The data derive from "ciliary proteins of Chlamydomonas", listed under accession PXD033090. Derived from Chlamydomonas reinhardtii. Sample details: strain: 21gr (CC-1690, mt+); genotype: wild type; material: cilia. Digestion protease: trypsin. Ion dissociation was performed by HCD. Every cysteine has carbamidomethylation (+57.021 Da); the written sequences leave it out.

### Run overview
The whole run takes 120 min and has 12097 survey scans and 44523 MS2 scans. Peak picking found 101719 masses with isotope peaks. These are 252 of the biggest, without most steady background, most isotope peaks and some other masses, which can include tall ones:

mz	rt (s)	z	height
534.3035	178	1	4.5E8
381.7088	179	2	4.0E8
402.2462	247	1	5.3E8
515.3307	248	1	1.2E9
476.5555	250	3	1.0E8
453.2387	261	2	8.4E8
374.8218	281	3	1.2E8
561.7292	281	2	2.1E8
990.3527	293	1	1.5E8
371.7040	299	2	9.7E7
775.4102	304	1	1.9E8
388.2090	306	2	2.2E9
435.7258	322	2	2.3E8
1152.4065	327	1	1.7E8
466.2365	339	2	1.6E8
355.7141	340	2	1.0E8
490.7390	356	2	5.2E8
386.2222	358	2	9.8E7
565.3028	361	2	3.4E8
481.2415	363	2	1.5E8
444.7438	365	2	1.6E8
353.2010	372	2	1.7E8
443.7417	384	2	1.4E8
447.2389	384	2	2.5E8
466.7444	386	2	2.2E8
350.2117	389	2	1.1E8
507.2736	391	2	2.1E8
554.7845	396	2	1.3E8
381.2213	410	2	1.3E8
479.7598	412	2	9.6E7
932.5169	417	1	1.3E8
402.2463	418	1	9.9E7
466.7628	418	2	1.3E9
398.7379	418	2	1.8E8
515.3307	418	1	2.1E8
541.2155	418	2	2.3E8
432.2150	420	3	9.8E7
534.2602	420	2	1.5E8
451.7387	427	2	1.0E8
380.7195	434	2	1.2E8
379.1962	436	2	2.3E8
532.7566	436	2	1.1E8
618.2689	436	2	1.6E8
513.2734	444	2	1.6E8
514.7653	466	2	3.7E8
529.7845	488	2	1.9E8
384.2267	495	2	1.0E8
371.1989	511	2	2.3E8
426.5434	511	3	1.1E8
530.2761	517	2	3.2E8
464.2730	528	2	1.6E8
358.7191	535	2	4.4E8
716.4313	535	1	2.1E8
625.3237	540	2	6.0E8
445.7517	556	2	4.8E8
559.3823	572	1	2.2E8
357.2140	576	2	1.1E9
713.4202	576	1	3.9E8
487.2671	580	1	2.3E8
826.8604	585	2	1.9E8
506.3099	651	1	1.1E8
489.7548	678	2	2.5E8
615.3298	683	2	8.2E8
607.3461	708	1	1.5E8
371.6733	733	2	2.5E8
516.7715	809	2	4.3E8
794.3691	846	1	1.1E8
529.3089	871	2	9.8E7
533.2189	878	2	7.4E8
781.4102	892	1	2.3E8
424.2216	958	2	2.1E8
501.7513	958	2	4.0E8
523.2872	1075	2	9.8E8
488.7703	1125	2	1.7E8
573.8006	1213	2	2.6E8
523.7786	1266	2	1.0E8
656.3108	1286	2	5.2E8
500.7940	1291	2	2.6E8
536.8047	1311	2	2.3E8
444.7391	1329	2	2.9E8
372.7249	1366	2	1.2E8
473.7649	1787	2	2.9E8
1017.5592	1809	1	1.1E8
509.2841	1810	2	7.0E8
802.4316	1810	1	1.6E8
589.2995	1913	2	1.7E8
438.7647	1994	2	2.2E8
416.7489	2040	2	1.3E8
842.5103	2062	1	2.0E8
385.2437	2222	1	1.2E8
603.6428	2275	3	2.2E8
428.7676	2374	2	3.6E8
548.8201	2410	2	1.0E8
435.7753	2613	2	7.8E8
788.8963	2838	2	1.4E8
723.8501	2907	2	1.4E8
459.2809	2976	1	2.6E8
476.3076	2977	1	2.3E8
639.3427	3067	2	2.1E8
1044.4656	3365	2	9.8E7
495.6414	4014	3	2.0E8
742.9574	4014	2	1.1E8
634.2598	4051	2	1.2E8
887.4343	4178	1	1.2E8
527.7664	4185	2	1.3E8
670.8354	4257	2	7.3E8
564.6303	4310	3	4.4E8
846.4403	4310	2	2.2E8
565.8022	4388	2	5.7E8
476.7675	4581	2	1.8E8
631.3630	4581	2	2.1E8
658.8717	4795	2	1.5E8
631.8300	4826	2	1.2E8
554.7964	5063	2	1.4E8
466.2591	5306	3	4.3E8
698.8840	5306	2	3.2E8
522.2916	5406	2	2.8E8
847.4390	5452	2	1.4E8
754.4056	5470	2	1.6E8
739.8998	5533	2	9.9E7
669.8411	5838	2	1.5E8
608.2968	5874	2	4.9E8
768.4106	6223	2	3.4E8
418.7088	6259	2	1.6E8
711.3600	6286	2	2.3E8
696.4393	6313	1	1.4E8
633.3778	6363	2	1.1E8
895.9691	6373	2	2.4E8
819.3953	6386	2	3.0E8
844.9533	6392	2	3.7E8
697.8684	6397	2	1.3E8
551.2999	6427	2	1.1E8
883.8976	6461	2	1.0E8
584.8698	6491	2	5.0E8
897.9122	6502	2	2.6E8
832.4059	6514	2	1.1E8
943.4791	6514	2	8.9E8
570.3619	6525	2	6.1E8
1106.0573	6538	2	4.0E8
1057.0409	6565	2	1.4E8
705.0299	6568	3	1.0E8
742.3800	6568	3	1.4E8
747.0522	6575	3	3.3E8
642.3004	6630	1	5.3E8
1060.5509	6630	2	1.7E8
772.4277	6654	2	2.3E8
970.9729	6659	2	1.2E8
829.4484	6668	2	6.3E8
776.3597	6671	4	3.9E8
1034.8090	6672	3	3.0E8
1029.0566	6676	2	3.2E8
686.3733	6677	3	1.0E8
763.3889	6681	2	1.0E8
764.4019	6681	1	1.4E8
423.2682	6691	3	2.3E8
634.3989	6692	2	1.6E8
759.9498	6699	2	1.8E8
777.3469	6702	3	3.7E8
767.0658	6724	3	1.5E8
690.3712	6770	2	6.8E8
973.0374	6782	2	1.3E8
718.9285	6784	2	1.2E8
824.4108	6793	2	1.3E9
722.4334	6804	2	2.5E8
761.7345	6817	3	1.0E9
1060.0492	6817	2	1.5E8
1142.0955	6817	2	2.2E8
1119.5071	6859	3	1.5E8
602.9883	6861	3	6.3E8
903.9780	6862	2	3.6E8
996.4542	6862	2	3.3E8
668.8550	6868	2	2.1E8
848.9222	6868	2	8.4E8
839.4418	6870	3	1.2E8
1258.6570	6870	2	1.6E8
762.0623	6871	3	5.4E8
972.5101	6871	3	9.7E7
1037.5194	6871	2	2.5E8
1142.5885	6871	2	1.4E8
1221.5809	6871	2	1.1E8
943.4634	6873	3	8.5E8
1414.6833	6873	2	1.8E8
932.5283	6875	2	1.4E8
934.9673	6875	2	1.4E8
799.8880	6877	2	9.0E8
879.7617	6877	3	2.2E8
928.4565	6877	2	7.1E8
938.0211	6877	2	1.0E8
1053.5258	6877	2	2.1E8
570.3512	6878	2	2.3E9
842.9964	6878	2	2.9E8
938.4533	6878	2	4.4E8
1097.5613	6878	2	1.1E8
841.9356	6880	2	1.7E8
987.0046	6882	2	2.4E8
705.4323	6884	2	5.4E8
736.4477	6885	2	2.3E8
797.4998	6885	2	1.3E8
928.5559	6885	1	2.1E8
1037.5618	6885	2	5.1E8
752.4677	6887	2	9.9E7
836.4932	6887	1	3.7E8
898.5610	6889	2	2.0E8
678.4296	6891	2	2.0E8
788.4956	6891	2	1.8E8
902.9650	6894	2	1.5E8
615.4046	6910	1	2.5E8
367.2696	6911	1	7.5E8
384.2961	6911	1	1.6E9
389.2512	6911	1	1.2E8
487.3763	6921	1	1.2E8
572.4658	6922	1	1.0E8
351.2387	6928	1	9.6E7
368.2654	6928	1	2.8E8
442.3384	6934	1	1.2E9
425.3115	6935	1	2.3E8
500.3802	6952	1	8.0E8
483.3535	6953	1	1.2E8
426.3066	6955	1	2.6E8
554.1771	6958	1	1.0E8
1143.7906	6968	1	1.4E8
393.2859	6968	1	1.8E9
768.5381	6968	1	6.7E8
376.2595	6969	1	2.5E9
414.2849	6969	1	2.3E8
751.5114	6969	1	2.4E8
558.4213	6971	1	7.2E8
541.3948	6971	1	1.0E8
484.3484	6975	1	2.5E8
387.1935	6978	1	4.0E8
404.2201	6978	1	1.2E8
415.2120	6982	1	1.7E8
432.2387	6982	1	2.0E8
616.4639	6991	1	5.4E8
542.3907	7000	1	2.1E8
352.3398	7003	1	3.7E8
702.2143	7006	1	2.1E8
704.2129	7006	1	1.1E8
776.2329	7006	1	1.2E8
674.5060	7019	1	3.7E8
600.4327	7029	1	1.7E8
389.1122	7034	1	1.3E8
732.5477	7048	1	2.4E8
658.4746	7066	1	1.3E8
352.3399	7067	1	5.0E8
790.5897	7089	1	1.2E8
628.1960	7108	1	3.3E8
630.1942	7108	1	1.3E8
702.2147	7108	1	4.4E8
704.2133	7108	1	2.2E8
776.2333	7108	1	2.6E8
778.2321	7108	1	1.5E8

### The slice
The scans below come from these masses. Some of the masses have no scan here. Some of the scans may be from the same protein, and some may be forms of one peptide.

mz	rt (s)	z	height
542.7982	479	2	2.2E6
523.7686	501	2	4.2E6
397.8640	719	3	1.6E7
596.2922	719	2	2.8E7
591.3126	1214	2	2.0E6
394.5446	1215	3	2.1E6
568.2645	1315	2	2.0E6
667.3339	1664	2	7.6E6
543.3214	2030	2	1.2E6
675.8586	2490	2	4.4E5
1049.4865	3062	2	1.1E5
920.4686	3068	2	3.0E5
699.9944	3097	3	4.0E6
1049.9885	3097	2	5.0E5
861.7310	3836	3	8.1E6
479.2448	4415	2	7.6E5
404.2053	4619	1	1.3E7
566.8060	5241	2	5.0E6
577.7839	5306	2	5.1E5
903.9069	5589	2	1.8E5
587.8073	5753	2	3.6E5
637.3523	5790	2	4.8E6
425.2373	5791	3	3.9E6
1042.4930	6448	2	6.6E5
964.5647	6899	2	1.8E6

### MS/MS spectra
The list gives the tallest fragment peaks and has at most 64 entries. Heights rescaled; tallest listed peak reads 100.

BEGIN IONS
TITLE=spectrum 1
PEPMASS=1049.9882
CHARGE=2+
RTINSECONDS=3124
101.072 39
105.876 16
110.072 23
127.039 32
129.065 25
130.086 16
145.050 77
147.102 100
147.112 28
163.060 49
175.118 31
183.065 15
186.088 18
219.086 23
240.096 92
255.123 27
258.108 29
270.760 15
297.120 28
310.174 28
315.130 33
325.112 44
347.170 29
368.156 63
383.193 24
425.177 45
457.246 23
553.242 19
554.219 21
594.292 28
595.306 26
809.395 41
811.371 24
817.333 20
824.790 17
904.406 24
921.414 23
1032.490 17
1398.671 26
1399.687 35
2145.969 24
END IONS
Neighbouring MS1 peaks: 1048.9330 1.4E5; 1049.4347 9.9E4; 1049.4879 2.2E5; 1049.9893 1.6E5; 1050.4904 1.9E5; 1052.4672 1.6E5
Possible peptides:
  EQQGEQGYQLQSQHFYK with an M+1 precursor | high, 90%
From: Dynein 11 kDa light chain, flagellar outer arm (Q39579)
Fragment assignments:
mz,ion
240.10,b2-H2O
368.16,b3-H2O
425.18,b4-H2O
809.40,y6
101.07,immonium Q
315.13,internal QGE
258.11,b2
594.29,y4
310.17,y2
147.11,y1
297.12,internal QGE-H2O
1398.67,y11
457.25,y3
110.07,immonium H
554.22,b5-H2O
130.09,y1-NH3

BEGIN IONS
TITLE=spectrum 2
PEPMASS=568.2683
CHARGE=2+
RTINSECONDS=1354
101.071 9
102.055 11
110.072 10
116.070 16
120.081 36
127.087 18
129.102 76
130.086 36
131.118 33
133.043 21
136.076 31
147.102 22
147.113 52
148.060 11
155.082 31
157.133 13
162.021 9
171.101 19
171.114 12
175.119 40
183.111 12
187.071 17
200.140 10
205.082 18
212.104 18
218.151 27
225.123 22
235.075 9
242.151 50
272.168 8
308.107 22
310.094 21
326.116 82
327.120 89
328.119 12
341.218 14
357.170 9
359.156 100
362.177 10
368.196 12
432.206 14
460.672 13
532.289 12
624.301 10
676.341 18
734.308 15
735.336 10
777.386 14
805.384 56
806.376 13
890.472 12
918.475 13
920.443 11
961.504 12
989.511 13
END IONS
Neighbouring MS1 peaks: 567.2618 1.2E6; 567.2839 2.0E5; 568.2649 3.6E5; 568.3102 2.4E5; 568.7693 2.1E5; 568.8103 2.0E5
Possible peptides:
  SKDTPFTPGGE | very high, 98%
From: Dynein 11 kDa light chain, flagellar outer arm (Q39579)
Fragment assignments:
mz,ion
359.16,y4
805.38,y8
120.08,immonium F
676.34,b6
212.10,internal PGG
205.08,y2
187.07,y2-H2O
432.21,b4
777.39,b7
148.06,y1
102.06,immonium E

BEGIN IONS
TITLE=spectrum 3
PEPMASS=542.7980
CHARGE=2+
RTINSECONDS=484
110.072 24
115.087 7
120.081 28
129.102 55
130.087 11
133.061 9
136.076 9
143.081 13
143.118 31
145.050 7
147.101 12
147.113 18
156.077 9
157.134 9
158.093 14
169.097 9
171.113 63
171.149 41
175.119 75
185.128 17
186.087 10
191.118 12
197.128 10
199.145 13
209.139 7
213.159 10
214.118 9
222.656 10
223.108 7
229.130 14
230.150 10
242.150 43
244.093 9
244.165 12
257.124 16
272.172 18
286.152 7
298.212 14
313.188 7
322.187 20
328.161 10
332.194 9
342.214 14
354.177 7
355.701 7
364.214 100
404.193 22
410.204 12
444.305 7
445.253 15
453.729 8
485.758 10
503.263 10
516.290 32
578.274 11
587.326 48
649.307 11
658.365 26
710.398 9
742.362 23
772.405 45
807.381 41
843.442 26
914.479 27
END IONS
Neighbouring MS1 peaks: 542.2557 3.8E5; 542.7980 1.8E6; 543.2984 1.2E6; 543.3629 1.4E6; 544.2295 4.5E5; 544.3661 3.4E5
Possible peptides:
  VAAANAAAAAQR | very high, 99%
From: C-type lectin domain-containing protein (CHLRE_06g309951v5, A0A2K3DRP3)
Fragment assignments:
mz,ion
175.12,y1
171.11,b2
587.33,y6
772.41,y8
242.15,b3
516.29,y5
143.12,a2
914.48,y10
658.37,y7
843.44,y9
257.12,internal AAN
445.25,y4
158.09,y1-NH3
410.20,b5-NH3
328.16,internal AAAN
214.12,internal AAA
313.19,b4
286.15,y2-NH3

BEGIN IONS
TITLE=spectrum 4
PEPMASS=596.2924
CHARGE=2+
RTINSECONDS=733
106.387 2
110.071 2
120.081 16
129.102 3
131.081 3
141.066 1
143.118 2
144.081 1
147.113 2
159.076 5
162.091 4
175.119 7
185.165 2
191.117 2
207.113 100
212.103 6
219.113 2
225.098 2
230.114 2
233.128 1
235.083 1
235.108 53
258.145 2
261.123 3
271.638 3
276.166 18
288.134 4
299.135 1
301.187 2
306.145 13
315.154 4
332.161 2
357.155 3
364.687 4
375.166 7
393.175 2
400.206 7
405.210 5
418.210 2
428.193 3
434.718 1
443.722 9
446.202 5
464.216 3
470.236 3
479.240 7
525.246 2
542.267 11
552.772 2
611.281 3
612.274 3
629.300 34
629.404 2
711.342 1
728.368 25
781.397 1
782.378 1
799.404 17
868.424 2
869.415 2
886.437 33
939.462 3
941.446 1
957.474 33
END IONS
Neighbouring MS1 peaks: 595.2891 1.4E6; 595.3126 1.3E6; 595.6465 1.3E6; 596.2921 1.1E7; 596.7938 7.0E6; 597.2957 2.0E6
Possible peptides:
  SFASAVSHETR | very high, 99%
From: Dynein 11 kDa light chain, flagellar outer arm (Q39579)
Fragment assignments:
mz,ion
207.11,a2
235.11,b2
629.30,y5
886.44,y8
957.47,y9
728.37,y6
276.17,y2
799.40,y7
120.08,immonium F
306.15,b3
542.27,y4
443.72,y8++
479.24,y9++
175.12,y1
375.17,b4-H2O
400.21,y7++
212.10,internal ASA-H2O
405.21,y3
159.08,internal AS
446.20,b5-H2O
315.15,y5++
364.69,y6++
288.13,b3-H2O
464.22,b5
470.24,y9-H2O++
939.46,y9-H2O
612.27,y5-NH3
131.08,internal AS-CO
393.18,b4
552.77,y10++
230.11,internal ASA
225.10,internal SH
110.07,immonium H
868.42,y8-H2O
219.11,internal FA
869.42,y8-NH3
191.12,internal FA-CO
258.15,internal SAV
525.25,y4-NH3
434.72,y8-H2O++
782.38,y7-NH3
711.34,y6-NH3
141.07,internal AS-H2O
781.40,y7-H2O

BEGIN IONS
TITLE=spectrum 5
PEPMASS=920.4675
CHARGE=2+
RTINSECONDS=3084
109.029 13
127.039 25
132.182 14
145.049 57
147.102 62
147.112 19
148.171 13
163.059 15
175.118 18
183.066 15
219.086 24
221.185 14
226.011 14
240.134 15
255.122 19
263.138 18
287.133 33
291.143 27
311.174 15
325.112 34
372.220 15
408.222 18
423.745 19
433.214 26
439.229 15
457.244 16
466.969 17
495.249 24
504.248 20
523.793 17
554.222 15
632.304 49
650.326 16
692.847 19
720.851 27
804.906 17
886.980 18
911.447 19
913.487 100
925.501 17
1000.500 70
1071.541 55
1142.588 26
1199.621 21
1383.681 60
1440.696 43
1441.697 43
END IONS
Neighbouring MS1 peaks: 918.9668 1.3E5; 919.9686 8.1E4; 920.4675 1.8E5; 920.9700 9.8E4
Possible peptides:
  LGSAAGPSGAASPALGAAGGGSR | very high, 99%
From: C-type lectin domain-containing protein (CHLRE_06g309951v5, A0A2K3DRP3)
Fragment assignments:
mz,ion
913.49,y11
1000.50,y12
1383.68,y17
1071.54,y13
632.30,y8
1441.70,y18 M+1
1440.70,y18
287.13,internal GSAA
720.85,y18++
433.21,y5
1142.59,y14
1199.62,y15
504.25,y6
911.45,prec-H2O++
175.12,y1
457.24,b6
240.13,b3-H2O
311.17,b4-H2O
439.23,b6-H2O

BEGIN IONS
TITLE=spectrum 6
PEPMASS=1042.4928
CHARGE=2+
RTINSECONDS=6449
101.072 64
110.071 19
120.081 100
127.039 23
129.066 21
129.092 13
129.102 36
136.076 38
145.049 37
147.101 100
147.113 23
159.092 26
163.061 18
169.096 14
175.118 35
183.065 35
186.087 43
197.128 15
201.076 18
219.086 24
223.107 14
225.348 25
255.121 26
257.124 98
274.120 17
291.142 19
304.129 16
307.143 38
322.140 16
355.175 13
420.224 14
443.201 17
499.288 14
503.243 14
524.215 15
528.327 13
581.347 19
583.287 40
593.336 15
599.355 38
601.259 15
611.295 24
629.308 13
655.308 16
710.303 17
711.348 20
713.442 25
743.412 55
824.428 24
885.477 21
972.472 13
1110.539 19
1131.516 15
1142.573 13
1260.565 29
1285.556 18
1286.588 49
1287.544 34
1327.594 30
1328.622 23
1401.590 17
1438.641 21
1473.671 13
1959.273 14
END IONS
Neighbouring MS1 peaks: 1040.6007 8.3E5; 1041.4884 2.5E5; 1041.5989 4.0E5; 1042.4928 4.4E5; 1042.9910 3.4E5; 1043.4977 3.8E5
Possible peptides:
  AGQWSVQGCGTQLQYLCK | very high, 99%
From: C-type lectin domain-containing protein (CHLRE_06g309951v5, A0A2K3DRP3)
Fragment assignments:
mz,ion
257.12,b3
101.07,a2
583.29,y4
307.14,y2
136.08,immonium Y
129.10,y1-H2O
1327.59,y11
1260.57,b12
159.09,immonium W
824.43,y6
611.30,b6-H2O
147.11,y1
1438.64,y12-NH3
129.07,b2
711.35,y5
443.20,b4
655.31,y11-H2O++
420.22,y3
629.31,b6

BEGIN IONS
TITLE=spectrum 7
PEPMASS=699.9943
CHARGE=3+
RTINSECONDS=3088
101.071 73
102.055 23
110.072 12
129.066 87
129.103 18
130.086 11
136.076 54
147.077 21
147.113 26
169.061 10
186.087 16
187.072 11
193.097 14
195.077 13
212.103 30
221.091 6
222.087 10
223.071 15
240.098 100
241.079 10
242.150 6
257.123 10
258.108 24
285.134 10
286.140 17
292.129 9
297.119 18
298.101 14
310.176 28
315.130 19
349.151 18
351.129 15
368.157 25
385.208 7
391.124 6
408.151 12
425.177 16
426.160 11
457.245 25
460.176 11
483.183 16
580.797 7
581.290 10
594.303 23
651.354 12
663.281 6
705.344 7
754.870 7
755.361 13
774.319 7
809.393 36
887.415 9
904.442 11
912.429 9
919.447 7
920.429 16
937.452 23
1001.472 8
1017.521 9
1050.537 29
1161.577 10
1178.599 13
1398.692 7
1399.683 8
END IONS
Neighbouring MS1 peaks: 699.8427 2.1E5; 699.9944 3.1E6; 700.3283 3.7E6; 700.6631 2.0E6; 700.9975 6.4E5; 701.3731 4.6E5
Possible peptides:
  EQQGEQGYQLQSQHFYK | very high, 99%
From: Dynein 11 kDa light chain, flagellar outer arm (Q39579)
Fragment assignments:
mz,ion
240.10,b2-H2O
101.07,immonium Q
136.08,immonium Y
809.39,y6
1050.54,y8
310.18,y2
147.11,y1
368.16,b3-H2O
457.25,y3
258.11,b2
937.45,y7
594.30,y4
102.06,a1
147.08,y2-NH3++
315.13,internal QGE
297.12,internal QGE-H2O
349.15,internal QGY
129.10,y1-H2O
920.43,y7-NH3
425.18,b4-H2O
186.09,internal QG
193.10,internal GY-CO
1178.60,y9
755.36,y12-NH3++
110.07,immonium H
187.07,internal GE
130.09,y1-NH3
426.16,b4-NH3
1161.58,y9-NH3
285.13,internal HF
257.12,internal QQ
241.08,b2-NH3
581.29,y9-NH3++
169.06,internal GE-H2O
912.43,y15-NH3++
292.13,internal YQ
1399.68,y11 M+1
1398.69,y11
754.87,y12-H2O++
580.80,y9-H2O++
919.45,y7-H2O
242.15,internal QL
221.09,internal GY

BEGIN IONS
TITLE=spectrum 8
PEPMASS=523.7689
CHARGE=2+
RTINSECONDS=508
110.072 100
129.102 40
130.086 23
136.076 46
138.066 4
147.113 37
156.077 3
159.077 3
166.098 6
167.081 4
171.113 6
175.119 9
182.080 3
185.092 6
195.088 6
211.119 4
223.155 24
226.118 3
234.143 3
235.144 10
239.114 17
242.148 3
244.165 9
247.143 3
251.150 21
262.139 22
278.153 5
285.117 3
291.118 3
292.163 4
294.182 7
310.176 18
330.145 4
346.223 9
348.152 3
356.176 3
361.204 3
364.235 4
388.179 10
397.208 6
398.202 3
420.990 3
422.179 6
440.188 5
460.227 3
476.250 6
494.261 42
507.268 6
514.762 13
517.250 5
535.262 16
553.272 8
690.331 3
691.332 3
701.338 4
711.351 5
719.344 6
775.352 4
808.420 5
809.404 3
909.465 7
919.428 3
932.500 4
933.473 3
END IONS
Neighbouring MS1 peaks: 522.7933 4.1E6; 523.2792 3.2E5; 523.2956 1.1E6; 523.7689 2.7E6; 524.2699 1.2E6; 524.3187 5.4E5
Possible peptides:
  HTNSIPSYK | very high, 99%
From: TIR domain-containing protein (CHLRE_01g054550v5, A0A2K3E8A0)
Fragment assignments:
mz,ion
110.07,immonium H
136.08,immonium Y
494.26,y4
129.10,y1-H2O
147.11,y1
130.09,y1-NH3
310.18,y2
239.11,b2
535.26,b5-H2O
514.76,prec-H2O++
553.27,b5
909.47,y8
422.18,b4-H2O
719.34,b7-H2O
397.21,y3
476.25,y4-H2O
185.09,internal PS
440.19,b4
808.42,y7
211.12,a2
167.08,internal PS-H2O
330.15,internal PSY-H2O
292.16,y2-H2O
348.15,internal PSY

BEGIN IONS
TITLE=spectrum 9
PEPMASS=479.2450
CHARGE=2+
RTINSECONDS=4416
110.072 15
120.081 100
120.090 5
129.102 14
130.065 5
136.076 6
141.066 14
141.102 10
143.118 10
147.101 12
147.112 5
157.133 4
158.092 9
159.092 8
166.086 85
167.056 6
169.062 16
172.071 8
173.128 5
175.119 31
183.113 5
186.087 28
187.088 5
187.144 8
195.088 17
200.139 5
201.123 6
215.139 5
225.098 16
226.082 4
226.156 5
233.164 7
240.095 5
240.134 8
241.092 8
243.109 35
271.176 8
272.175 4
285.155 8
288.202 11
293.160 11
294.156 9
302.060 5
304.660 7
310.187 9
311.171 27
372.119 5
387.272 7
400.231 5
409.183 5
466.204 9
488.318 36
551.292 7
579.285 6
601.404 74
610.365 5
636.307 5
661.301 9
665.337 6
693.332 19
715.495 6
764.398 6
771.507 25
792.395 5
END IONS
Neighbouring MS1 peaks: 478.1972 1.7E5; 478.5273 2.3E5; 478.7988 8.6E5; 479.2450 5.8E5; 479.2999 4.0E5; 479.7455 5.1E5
Possible peptides:
  GHVDGIGGVF | very high, 99%
From: TIR domain-containing protein (CHLRE_01g054550v5, A0A2K3E8A0)
Fragment assignments:
mz,ion
120.08,immonium F
166.09,y1
693.33,b8
195.09,b2
110.07,immonium H
466.20,b5
294.16,b3
285.16,internal GIGG
551.29,a6
665.34,a8
579.29,b6
409.18,b4
636.31,b7
792.40,b9

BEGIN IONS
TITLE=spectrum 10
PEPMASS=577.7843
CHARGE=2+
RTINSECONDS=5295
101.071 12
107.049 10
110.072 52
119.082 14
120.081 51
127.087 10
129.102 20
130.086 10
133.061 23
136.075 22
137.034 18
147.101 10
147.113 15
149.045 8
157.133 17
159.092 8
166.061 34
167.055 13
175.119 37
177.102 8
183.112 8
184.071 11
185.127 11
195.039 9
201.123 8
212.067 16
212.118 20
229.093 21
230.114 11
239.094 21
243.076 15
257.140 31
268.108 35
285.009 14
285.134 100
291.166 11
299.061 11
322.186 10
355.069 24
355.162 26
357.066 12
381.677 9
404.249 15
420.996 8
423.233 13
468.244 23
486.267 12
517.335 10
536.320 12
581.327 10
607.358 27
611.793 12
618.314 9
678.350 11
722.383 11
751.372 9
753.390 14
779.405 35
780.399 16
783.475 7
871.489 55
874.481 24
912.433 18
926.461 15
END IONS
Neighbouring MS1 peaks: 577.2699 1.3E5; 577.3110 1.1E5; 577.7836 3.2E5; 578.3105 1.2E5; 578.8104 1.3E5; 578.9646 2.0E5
Possible peptides:
  NNFGDALTFR | very high, 99%
From: TIR domain-containing protein (CHLRE_01g054550v5, A0A2K3E8A0)
Fragment assignments:
mz,ion
120.08,immonium F
175.12,y1
779.41,y7
607.36,y5
229.09,b2
212.07,b2-NH3
926.46,y8
423.23,y3
536.32,y4
722.38,y6
322.19,y2

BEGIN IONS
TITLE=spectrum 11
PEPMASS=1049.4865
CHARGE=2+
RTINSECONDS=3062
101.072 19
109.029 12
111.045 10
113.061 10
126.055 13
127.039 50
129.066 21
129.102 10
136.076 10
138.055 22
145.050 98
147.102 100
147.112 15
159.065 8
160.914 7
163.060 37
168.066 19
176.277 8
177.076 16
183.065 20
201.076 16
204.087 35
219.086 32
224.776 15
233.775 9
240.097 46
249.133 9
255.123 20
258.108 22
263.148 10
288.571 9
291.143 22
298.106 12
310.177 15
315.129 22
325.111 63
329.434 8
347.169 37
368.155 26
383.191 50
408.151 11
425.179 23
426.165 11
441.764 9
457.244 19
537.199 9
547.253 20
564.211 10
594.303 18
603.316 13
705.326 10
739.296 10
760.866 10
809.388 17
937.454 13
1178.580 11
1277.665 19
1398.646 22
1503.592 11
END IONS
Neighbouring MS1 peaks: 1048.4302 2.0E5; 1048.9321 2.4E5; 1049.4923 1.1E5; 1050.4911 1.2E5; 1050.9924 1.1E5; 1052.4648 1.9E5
Same neutral mass as scan 7, at another charge and at about the same time. The peaks in common include that scan's b2, y1, y2, y3, y4, y6, y7 and y9.
Possible peptides:
  EQQGEQGYQLQSQHFYK | very high, 99%
From: Dynein 11 kDa light chain, flagellar outer arm (Q39579)
Fragment assignments:
mz,ion
240.10,b2-H2O
368.16,b3-H2O
425.18,b4-H2O
315.13,internal QGE
258.11,b2
457.24,y3
101.07,immonium Q
594.30,y4
809.39,y6
147.11,y1
310.18,y2
937.45,y7
426.17,b4-NH3
1178.58,y9
136.08,immonium Y
129.10,y1-H2O
705.33,y5-NH3
739.30,b7-H2O

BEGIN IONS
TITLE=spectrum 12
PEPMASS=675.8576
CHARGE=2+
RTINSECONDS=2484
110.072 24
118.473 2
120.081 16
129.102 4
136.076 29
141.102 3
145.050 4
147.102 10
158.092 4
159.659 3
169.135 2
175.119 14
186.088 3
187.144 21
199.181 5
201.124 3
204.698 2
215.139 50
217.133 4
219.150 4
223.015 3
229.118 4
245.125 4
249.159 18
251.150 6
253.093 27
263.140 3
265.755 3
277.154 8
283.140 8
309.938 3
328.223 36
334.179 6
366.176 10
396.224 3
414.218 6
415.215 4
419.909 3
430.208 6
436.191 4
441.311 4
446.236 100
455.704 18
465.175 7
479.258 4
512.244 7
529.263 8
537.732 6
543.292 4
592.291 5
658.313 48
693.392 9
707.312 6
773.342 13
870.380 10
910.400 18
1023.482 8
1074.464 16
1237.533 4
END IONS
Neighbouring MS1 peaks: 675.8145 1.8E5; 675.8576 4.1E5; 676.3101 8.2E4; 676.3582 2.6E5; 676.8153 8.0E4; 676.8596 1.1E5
Possible peptides:
  TLLIHDPDPSSR | very high, 99%
From: TIR domain-containing protein (CHLRE_01g054550v5, A0A2K3E8A0)
Fragment assignments:
mz,ion
446.24,y4
215.14,b2
658.31,y6
328.22,b3
253.09,internal HD
110.07,immonium H
187.14,a2
455.70,y8++
910.40,y8
175.12,y1
773.34,y7
366.18,internal IHD
693.39,b6
1023.48,y9
465.18,internal HDPD
512.24,y9++
251.15,internal IH
479.26,internal LIHD
441.31,b4
245.13,y2-NH3
158.09,y1-NH3

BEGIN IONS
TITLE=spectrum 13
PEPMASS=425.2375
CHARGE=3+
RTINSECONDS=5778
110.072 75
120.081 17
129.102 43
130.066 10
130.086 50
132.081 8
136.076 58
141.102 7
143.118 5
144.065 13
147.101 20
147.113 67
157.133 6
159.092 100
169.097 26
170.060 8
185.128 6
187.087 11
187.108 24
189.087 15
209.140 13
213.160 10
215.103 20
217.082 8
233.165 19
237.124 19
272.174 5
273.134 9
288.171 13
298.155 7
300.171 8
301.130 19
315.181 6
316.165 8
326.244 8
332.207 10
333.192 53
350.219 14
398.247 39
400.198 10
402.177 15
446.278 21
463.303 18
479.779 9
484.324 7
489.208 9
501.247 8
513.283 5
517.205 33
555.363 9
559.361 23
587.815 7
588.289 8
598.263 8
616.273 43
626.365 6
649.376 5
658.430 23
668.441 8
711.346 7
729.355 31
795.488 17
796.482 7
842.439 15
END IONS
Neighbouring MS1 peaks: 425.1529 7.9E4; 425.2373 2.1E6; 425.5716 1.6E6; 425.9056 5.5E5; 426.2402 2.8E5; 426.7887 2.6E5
Possible peptides:
  VDTYHVILWK | very high, 99%
From: Dynein 11 kDa light chain, flagellar outer arm (Q39579)
Fragment assignments:
mz,ion
159.09,immonium W
110.07,immonium H
147.11,y1
136.08,immonium Y
333.19,y2
130.09,y1-NH3
129.10,y1-H2O
616.27,b5
398.25,y6++
517.21,internal DTYH
187.11,a2
658.43,y5
559.36,y4
446.28,y3
215.10,b2
301.13,internal YH
463.30,internal HVIL
795.49,y6
189.09,internal DT-CO
402.18,internal TYH
350.22,internal HVI
400.20,internal YHV
213.16,internal VI
479.78,y7++
273.13,internal YH-CO
217.08,internal DT
300.17,internal LW
316.17,y2-NH3
598.26,b5-H2O
326.24,internal VIL
501.25,internal TYHV
587.82,y9++
315.18,y2-H2O
513.28,internal YHVI
272.17,internal LW-CO

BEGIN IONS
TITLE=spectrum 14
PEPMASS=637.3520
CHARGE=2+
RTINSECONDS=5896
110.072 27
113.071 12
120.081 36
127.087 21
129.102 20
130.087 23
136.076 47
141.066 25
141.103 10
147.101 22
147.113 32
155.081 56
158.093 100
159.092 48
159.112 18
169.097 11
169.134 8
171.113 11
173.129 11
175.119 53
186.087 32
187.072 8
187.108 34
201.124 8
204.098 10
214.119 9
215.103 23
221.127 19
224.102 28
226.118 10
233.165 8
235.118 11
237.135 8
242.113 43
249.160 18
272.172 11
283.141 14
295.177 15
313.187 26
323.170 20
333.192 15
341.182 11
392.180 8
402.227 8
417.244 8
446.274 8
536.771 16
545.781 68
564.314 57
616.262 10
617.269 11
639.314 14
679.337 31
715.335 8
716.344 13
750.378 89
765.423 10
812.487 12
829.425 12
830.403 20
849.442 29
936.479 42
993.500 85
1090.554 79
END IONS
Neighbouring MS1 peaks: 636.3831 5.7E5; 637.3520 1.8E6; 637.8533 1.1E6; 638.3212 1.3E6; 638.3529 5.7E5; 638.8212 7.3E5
Same neutral mass as scan 13, in a different charge state, but 2 min later. Recurring here: scan 13's b2, b5, y1, y2 and y3.
Possible peptides:
  VDTYHVILWK | very high, 99%
From: Dynein 11 kDa light chain, flagellar outer arm (Q39579)
Fragment assignments:
mz,ion
159.09,immonium W
136.08,immonium Y
187.11,a2
147.11,y1
110.07,immonium H
215.10,b2
130.09,y1-NH3
129.10,y1-H2O
333.19,y2
616.26,b5
715.34,b6
446.27,y3
Further peaks fit a co-eluting peptide: NAPGSVADFLER/2 at m/z 638.32, with y1 175.12, b2 186.09, b3 283.14, y3 417.24, y4 564.31, y5 679.34, y6 750.38, y7 849.44, y8 936.48, y9 993.50, y10 1090.55

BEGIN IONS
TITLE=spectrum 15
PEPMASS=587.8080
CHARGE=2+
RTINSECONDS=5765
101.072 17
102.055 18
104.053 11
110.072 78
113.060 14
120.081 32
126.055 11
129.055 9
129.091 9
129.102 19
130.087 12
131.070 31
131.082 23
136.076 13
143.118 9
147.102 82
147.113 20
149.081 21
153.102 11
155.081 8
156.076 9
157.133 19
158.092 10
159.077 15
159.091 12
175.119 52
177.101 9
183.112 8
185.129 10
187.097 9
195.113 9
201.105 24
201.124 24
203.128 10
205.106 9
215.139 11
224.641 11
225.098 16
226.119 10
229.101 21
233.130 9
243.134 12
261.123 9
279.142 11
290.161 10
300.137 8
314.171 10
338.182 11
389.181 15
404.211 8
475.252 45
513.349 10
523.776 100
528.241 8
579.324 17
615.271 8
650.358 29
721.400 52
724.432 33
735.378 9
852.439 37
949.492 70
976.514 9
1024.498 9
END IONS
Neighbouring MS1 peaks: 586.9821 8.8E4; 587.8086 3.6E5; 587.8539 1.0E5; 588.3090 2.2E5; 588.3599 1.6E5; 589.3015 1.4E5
Possible peptides:
  GAPPMAAFGSLR | very high, 99%
From: C-type lectin domain-containing protein (CHLRE_06g309951v5, A0A2K3DRP3)
Fragment assignments:
mz,ion
523.78,y10++
949.49,y9
175.12,y1
721.40,y7
475.25,y9++
852.44,y8
120.08,immonium F
650.36,y6
579.32,y5
101.07,a2
104.05,immonium M
226.12,b3
158.09,y1-NH3
300.14,internal PMA

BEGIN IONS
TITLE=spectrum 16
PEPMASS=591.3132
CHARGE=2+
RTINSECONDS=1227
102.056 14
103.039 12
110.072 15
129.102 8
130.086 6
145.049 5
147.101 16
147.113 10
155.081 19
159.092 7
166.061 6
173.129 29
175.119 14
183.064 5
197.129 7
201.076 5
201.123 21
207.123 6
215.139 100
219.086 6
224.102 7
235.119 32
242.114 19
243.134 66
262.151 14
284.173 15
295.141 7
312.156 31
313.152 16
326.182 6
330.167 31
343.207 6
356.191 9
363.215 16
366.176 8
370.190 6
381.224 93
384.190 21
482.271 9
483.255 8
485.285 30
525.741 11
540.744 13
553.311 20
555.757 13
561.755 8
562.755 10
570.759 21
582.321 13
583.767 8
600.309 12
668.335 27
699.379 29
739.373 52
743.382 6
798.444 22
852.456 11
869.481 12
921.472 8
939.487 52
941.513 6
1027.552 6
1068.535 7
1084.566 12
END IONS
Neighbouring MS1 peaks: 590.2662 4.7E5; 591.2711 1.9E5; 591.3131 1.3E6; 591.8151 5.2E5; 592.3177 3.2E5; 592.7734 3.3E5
Possible peptides:
  PGSAAVVDAAPAR | high, 90%
From: C-type lectin domain-containing protein (CHLRE_06g309951v5, A0A2K3DRP3)
Fragment assignments:
mz,ion
485.29,y5
699.38,y7
798.44,y8
384.19,b5
242.11,b3
155.08,b2
313.15,b4
175.12,y1
582.32,b7
1084.57,y12
600.31,y6
869.48,y9
852.46,y9-NH3
356.19,a5
366.18,b5-H2O
483.26,b6
295.14,b4-H2O
224.10,b3-H2O
1027.55,y11
326.18,y3-NH3
343.21,y3

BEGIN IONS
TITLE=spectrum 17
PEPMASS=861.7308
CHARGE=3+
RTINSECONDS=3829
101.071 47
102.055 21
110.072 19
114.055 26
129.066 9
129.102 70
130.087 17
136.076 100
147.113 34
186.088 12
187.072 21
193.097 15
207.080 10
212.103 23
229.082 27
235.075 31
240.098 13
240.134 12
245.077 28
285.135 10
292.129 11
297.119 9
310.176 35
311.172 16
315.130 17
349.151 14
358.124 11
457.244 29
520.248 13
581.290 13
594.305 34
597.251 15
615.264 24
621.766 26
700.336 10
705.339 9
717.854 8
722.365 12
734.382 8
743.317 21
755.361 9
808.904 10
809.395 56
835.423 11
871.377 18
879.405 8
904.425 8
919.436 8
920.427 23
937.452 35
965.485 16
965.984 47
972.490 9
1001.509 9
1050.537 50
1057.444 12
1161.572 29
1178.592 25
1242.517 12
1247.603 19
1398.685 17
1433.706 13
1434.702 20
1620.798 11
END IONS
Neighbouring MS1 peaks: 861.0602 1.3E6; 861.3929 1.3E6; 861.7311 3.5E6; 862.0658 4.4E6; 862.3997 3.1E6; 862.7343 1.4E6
Relative to scan 7, the neutral mass is about 485.21 Da heavier. Recurring here: that scan's y2, y3, y4, y6, y7, y8, y9 and y11. Moved by the same mass: that scan's b2 to 743.32 (b6 here).
Possible peptides:
  (+42.01)-ADEKEQQGEQGYQLQSQHFYK | very high, 99%
From: Dynein 11 kDa light chain, flagellar outer arm (Q39579)
Fragment assignments:
mz,ion
136.08,immonium Y
129.10,y1-H2O
809.40,y6
1050.54,y8
101.07,immonium Q
310.18,y2
937.45,y7
594.31,y4
147.11,y1
457.24,y3
1161.57,y9-NH3
245.08,internal DE
229.08,b2
621.77,b11++
114.06,b1
1178.59,y9
615.26,b5
920.43,y7-NH3
187.07,internal GE
743.32,b6
102.06,immonium E
110.07,immonium H
871.38,b7
130.09,y1-NH3
315.13,internal QGE
1398.69,y11
597.25,b5-H2O
349.15,internal QGY
581.29,y9-NH3++
722.37,y5
186.09,internal QG
1242.52,b11
1057.44,b9
292.13,internal YQ
358.12,b3
285.14,internal HF
705.34,y5-NH3
755.36,y12-NH3++
297.12,internal QGE-H2O
919.44,y7-H2O
Further peaks fit a co-eluting peptide: M(+15.99)SGECAPNVSVSVSTSHTTISGGGSR/3 at m/z 861.06, with b2 235.08, y6 520.25, y8 734.38, y9 835.42, y10 972.49, y13 1247.60, y15 1433.71

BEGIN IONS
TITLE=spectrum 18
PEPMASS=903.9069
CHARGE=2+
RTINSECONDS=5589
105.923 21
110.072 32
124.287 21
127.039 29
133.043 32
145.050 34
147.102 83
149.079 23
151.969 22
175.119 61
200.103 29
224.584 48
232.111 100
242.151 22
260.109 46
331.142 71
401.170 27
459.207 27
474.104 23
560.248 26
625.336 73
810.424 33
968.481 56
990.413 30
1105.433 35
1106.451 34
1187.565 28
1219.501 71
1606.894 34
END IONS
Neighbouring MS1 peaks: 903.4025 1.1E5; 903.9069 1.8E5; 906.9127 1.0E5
Possible peptides:
  CVAASVLDAGGGSYCYR with an M+1 precursor | moderate, 75%
From: C-type lectin domain-containing protein (CHLRE_06g309951v5, A0A2K3DRP3), if the peptide is right
Fragment assignments:
mz,ion
232.11,a2
331.14,b3
175.12,y1
260.11,b2
1105.43,y10
133.04,a1
990.41,y9
242.15,internal VAA

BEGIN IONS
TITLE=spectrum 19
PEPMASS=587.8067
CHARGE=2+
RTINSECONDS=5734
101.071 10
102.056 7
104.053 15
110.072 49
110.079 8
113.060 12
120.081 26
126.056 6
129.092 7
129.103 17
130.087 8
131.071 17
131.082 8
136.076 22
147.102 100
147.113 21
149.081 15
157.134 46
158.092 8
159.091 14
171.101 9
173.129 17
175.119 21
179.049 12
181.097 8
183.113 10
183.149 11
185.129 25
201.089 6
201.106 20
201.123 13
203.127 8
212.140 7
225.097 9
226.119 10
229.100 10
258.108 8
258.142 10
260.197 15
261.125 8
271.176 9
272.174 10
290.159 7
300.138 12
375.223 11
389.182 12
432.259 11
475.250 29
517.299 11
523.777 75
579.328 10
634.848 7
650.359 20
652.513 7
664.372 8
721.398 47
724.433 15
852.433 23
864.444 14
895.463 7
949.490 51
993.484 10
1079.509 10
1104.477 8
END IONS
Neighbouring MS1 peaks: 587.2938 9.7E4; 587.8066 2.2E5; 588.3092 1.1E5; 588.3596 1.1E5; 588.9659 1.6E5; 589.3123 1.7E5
The same precursor as scan 15. Shared peaks include scan 15's y1, y5, y6, y7, y8, y9, y9++ and y10++.
Possible peptides:
  GAPPMAAFGSLR | very high, 99%
From: C-type lectin domain-containing protein (CHLRE_06g309951v5, A0A2K3DRP3)
Fragment assignments:
mz,ion
523.78,y10++
949.49,y9
721.40,y7
475.25,y9++
120.08,immonium F
852.43,y8
175.12,y1
650.36,y6
104.05,immonium M
300.14,internal PMA
432.26,y4
101.07,a2
226.12,b3
579.33,y5
271.18,y2-NH3
158.09,y1-NH3

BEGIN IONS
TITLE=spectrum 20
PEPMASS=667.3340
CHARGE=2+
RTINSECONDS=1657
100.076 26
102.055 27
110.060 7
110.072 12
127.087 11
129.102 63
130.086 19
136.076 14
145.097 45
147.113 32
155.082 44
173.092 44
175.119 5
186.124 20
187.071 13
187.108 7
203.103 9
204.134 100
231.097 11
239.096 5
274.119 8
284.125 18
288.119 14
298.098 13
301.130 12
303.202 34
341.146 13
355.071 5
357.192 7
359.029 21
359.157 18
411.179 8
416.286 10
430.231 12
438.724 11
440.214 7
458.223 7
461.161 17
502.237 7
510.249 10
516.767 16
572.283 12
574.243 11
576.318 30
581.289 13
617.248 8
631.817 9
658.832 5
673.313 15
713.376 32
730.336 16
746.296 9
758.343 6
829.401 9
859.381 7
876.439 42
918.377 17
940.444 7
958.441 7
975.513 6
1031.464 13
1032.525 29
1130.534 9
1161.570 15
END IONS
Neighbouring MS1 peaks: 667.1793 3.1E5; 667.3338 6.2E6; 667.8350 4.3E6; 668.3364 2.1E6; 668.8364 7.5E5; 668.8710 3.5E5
Possible peptides:
  ATEGVYHCIVGK | very high, 99%
From: Dynein 11 kDa light chain, flagellar outer arm (Q39579)
Fragment assignments:
mz,ion
204.13,y2
129.10,y1-H2O
145.10,a2
155.08,b2-H2O
173.09,b2
876.44,y7
303.20,y3
147.11,y1
713.38,y6
576.32,y5
1032.53,y9
102.06,immonium E
186.12,y2-H2O
130.09,y1-NH3
284.13,b3-H2O
359.16,b4
461.16,internal YHC
918.38,b8
516.77,y9++
1161.57,y10
136.08,immonium Y
288.12,internal TEG
298.10,internal HC
1031.46,b9
581.29,y10++
187.07,internal EG
341.15,b4-H2O
301.13,internal YH
430.23,a5
110.07,immonium H
572.28,y10-H2O++
574.24,internal YHCI
231.10,internal TE
438.72,y7++
416.29,y4
510.25,internal HCIV
1130.53,b10
631.82,y11++
203.10,internal TE-CO
411.18,internal HCI
458.22,b5
357.19,y6++
187.11,y2-NH3
440.21,b5-H2O
758.34,b7
975.51,y8

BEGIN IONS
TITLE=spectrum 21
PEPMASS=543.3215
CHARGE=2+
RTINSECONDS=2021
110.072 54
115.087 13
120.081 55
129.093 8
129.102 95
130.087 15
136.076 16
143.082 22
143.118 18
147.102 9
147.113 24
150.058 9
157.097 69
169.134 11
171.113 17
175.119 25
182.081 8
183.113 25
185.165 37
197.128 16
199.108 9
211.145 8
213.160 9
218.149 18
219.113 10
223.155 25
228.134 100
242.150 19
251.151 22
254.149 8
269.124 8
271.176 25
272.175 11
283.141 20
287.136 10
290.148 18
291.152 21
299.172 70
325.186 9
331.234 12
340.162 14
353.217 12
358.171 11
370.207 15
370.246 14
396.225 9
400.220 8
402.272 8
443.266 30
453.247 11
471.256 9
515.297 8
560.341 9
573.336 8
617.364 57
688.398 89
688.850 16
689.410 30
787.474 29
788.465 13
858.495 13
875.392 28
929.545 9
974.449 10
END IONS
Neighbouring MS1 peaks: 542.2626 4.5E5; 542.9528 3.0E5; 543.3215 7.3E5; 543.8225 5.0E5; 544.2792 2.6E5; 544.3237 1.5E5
Possible peptides:
  GVAAVAGGTALAK | very high, 99%
From: C-type lectin domain-containing protein (CHLRE_06g309951v5, A0A2K3DRP3)
Fragment assignments:
mz,ion
228.13,b3
129.10,a2
688.40,y8
299.17,b4
157.10,b2
617.36,y7
787.47,y9
271.18,a4
147.11,y1
143.08,internal AA
242.15,internal VAA
218.15,y2
143.12,internal VA-CO
171.11,internal VA
130.09,y1-NH3
115.09,internal AA-CO
331.23,y3
287.14,internal AGGT
929.55,y11
560.34,y6
402.27,y4

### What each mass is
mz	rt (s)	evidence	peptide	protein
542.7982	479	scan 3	VAAANAAAAAQR	C-type lectin domain-containing protein (A0A2K3DRP3)
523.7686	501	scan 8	HTNSIPSYK	TIR domain-containing protein (A0A2K3E8A0)
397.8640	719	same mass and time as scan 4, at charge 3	SFASAVSHETR	Dynein 11 kDa light chain, flagellar outer arm (Q39579)
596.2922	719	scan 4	SFASAVSHETR	Dynein 11 kDa light chain, flagellar outer arm (Q39579)
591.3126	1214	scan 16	PGSAAVVDAAPAR	C-type lectin domain-containing protein (A0A2K3DRP3)
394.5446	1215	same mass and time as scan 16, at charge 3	PGSAAVVDAAPAR	C-type lectin domain-containing protein (A0A2K3DRP3)
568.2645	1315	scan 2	SKDTPFTPGGE	Dynein 11 kDa light chain, flagellar outer arm (Q39579)
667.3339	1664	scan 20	ATEGVYHCIVGK	Dynein 11 kDa light chain, flagellar outer arm (Q39579)
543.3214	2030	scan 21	GVAAVAGGTALAK	C-type lectin domain-containing protein (A0A2K3DRP3)
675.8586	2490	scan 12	TLLIHDPDPSSR	TIR domain-containing protein (A0A2K3E8A0)
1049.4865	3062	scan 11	EQQGEQGYQLQSQHFYK	Dynein 11 kDa light chain, flagellar outer arm (Q39579)
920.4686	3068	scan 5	LGSAAGPSGAASPALGAAGGGSR	C-type lectin domain-containing protein (A0A2K3DRP3)
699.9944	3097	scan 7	EQQGEQGYQLQSQHFYK	Dynein 11 kDa light chain, flagellar outer arm (Q39579)
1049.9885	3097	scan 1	EQQGEQGYQLQSQHFYK with an M+1 precursor	Dynein 11 kDa light chain, flagellar outer arm (Q39579)
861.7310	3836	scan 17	(+42.01)-ADEKEQQGEQGYQLQSQHFYK	Dynein 11 kDa light chain, flagellar outer arm (Q39579)
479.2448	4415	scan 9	GHVDGIGGVF	TIR domain-containing protein (A0A2K3E8A0)
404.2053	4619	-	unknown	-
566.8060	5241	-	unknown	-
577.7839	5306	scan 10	NNFGDALTFR	TIR domain-containing protein (A0A2K3E8A0)
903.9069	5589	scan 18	CVAASVLDAGGGSYCYR with an M+1 precursor (uncertain)	C-type lectin domain-containing protein (A0A2K3DRP3), if the peptide is right
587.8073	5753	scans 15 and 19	GAPPMAAFGSLR	C-type lectin domain-containing protein (A0A2K3DRP3)
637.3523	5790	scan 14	VDTYHVILWK	Dynein 11 kDa light chain, flagellar outer arm (Q39579)
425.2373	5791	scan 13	VDTYHVILWK	Dynein 11 kDa light chain, flagellar outer arm (Q39579)
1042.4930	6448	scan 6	AGQWSVQGCGTQLQYLCK	C-type lectin domain-containing protein (A0A2K3DRP3)
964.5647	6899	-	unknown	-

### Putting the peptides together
- Scans 1, 2, 4, 7, 11, 13, 14, 17 and 20: 6 peptides of Dynein 11 kDa light chain, flagellar outer arm (Q39579). These scans cover residues 2-22, 71-93 and 100-120 of its 120 residues.
- Scans 3, 5, 6, 15, 16, 19 and 21: 6 peptides of C-type lectin domain-containing protein (CHLRE_06g309951v5, A0A2K3DRP3). These scans cover residues 748-765, 6345-6357, 7066-7077, 7367-7379, 7796-7818 and 7856-7867 of its 7988 residues. Scan 18 may belong here too.
- Scans 8, 9, 10 and 12: 4 peptides of TIR domain-containing protein (CHLRE_01g054550v5, A0A2K3E8A0). These scans cover residues 735-743, 767-776, 780-789 and 879-890 of its 950 residues.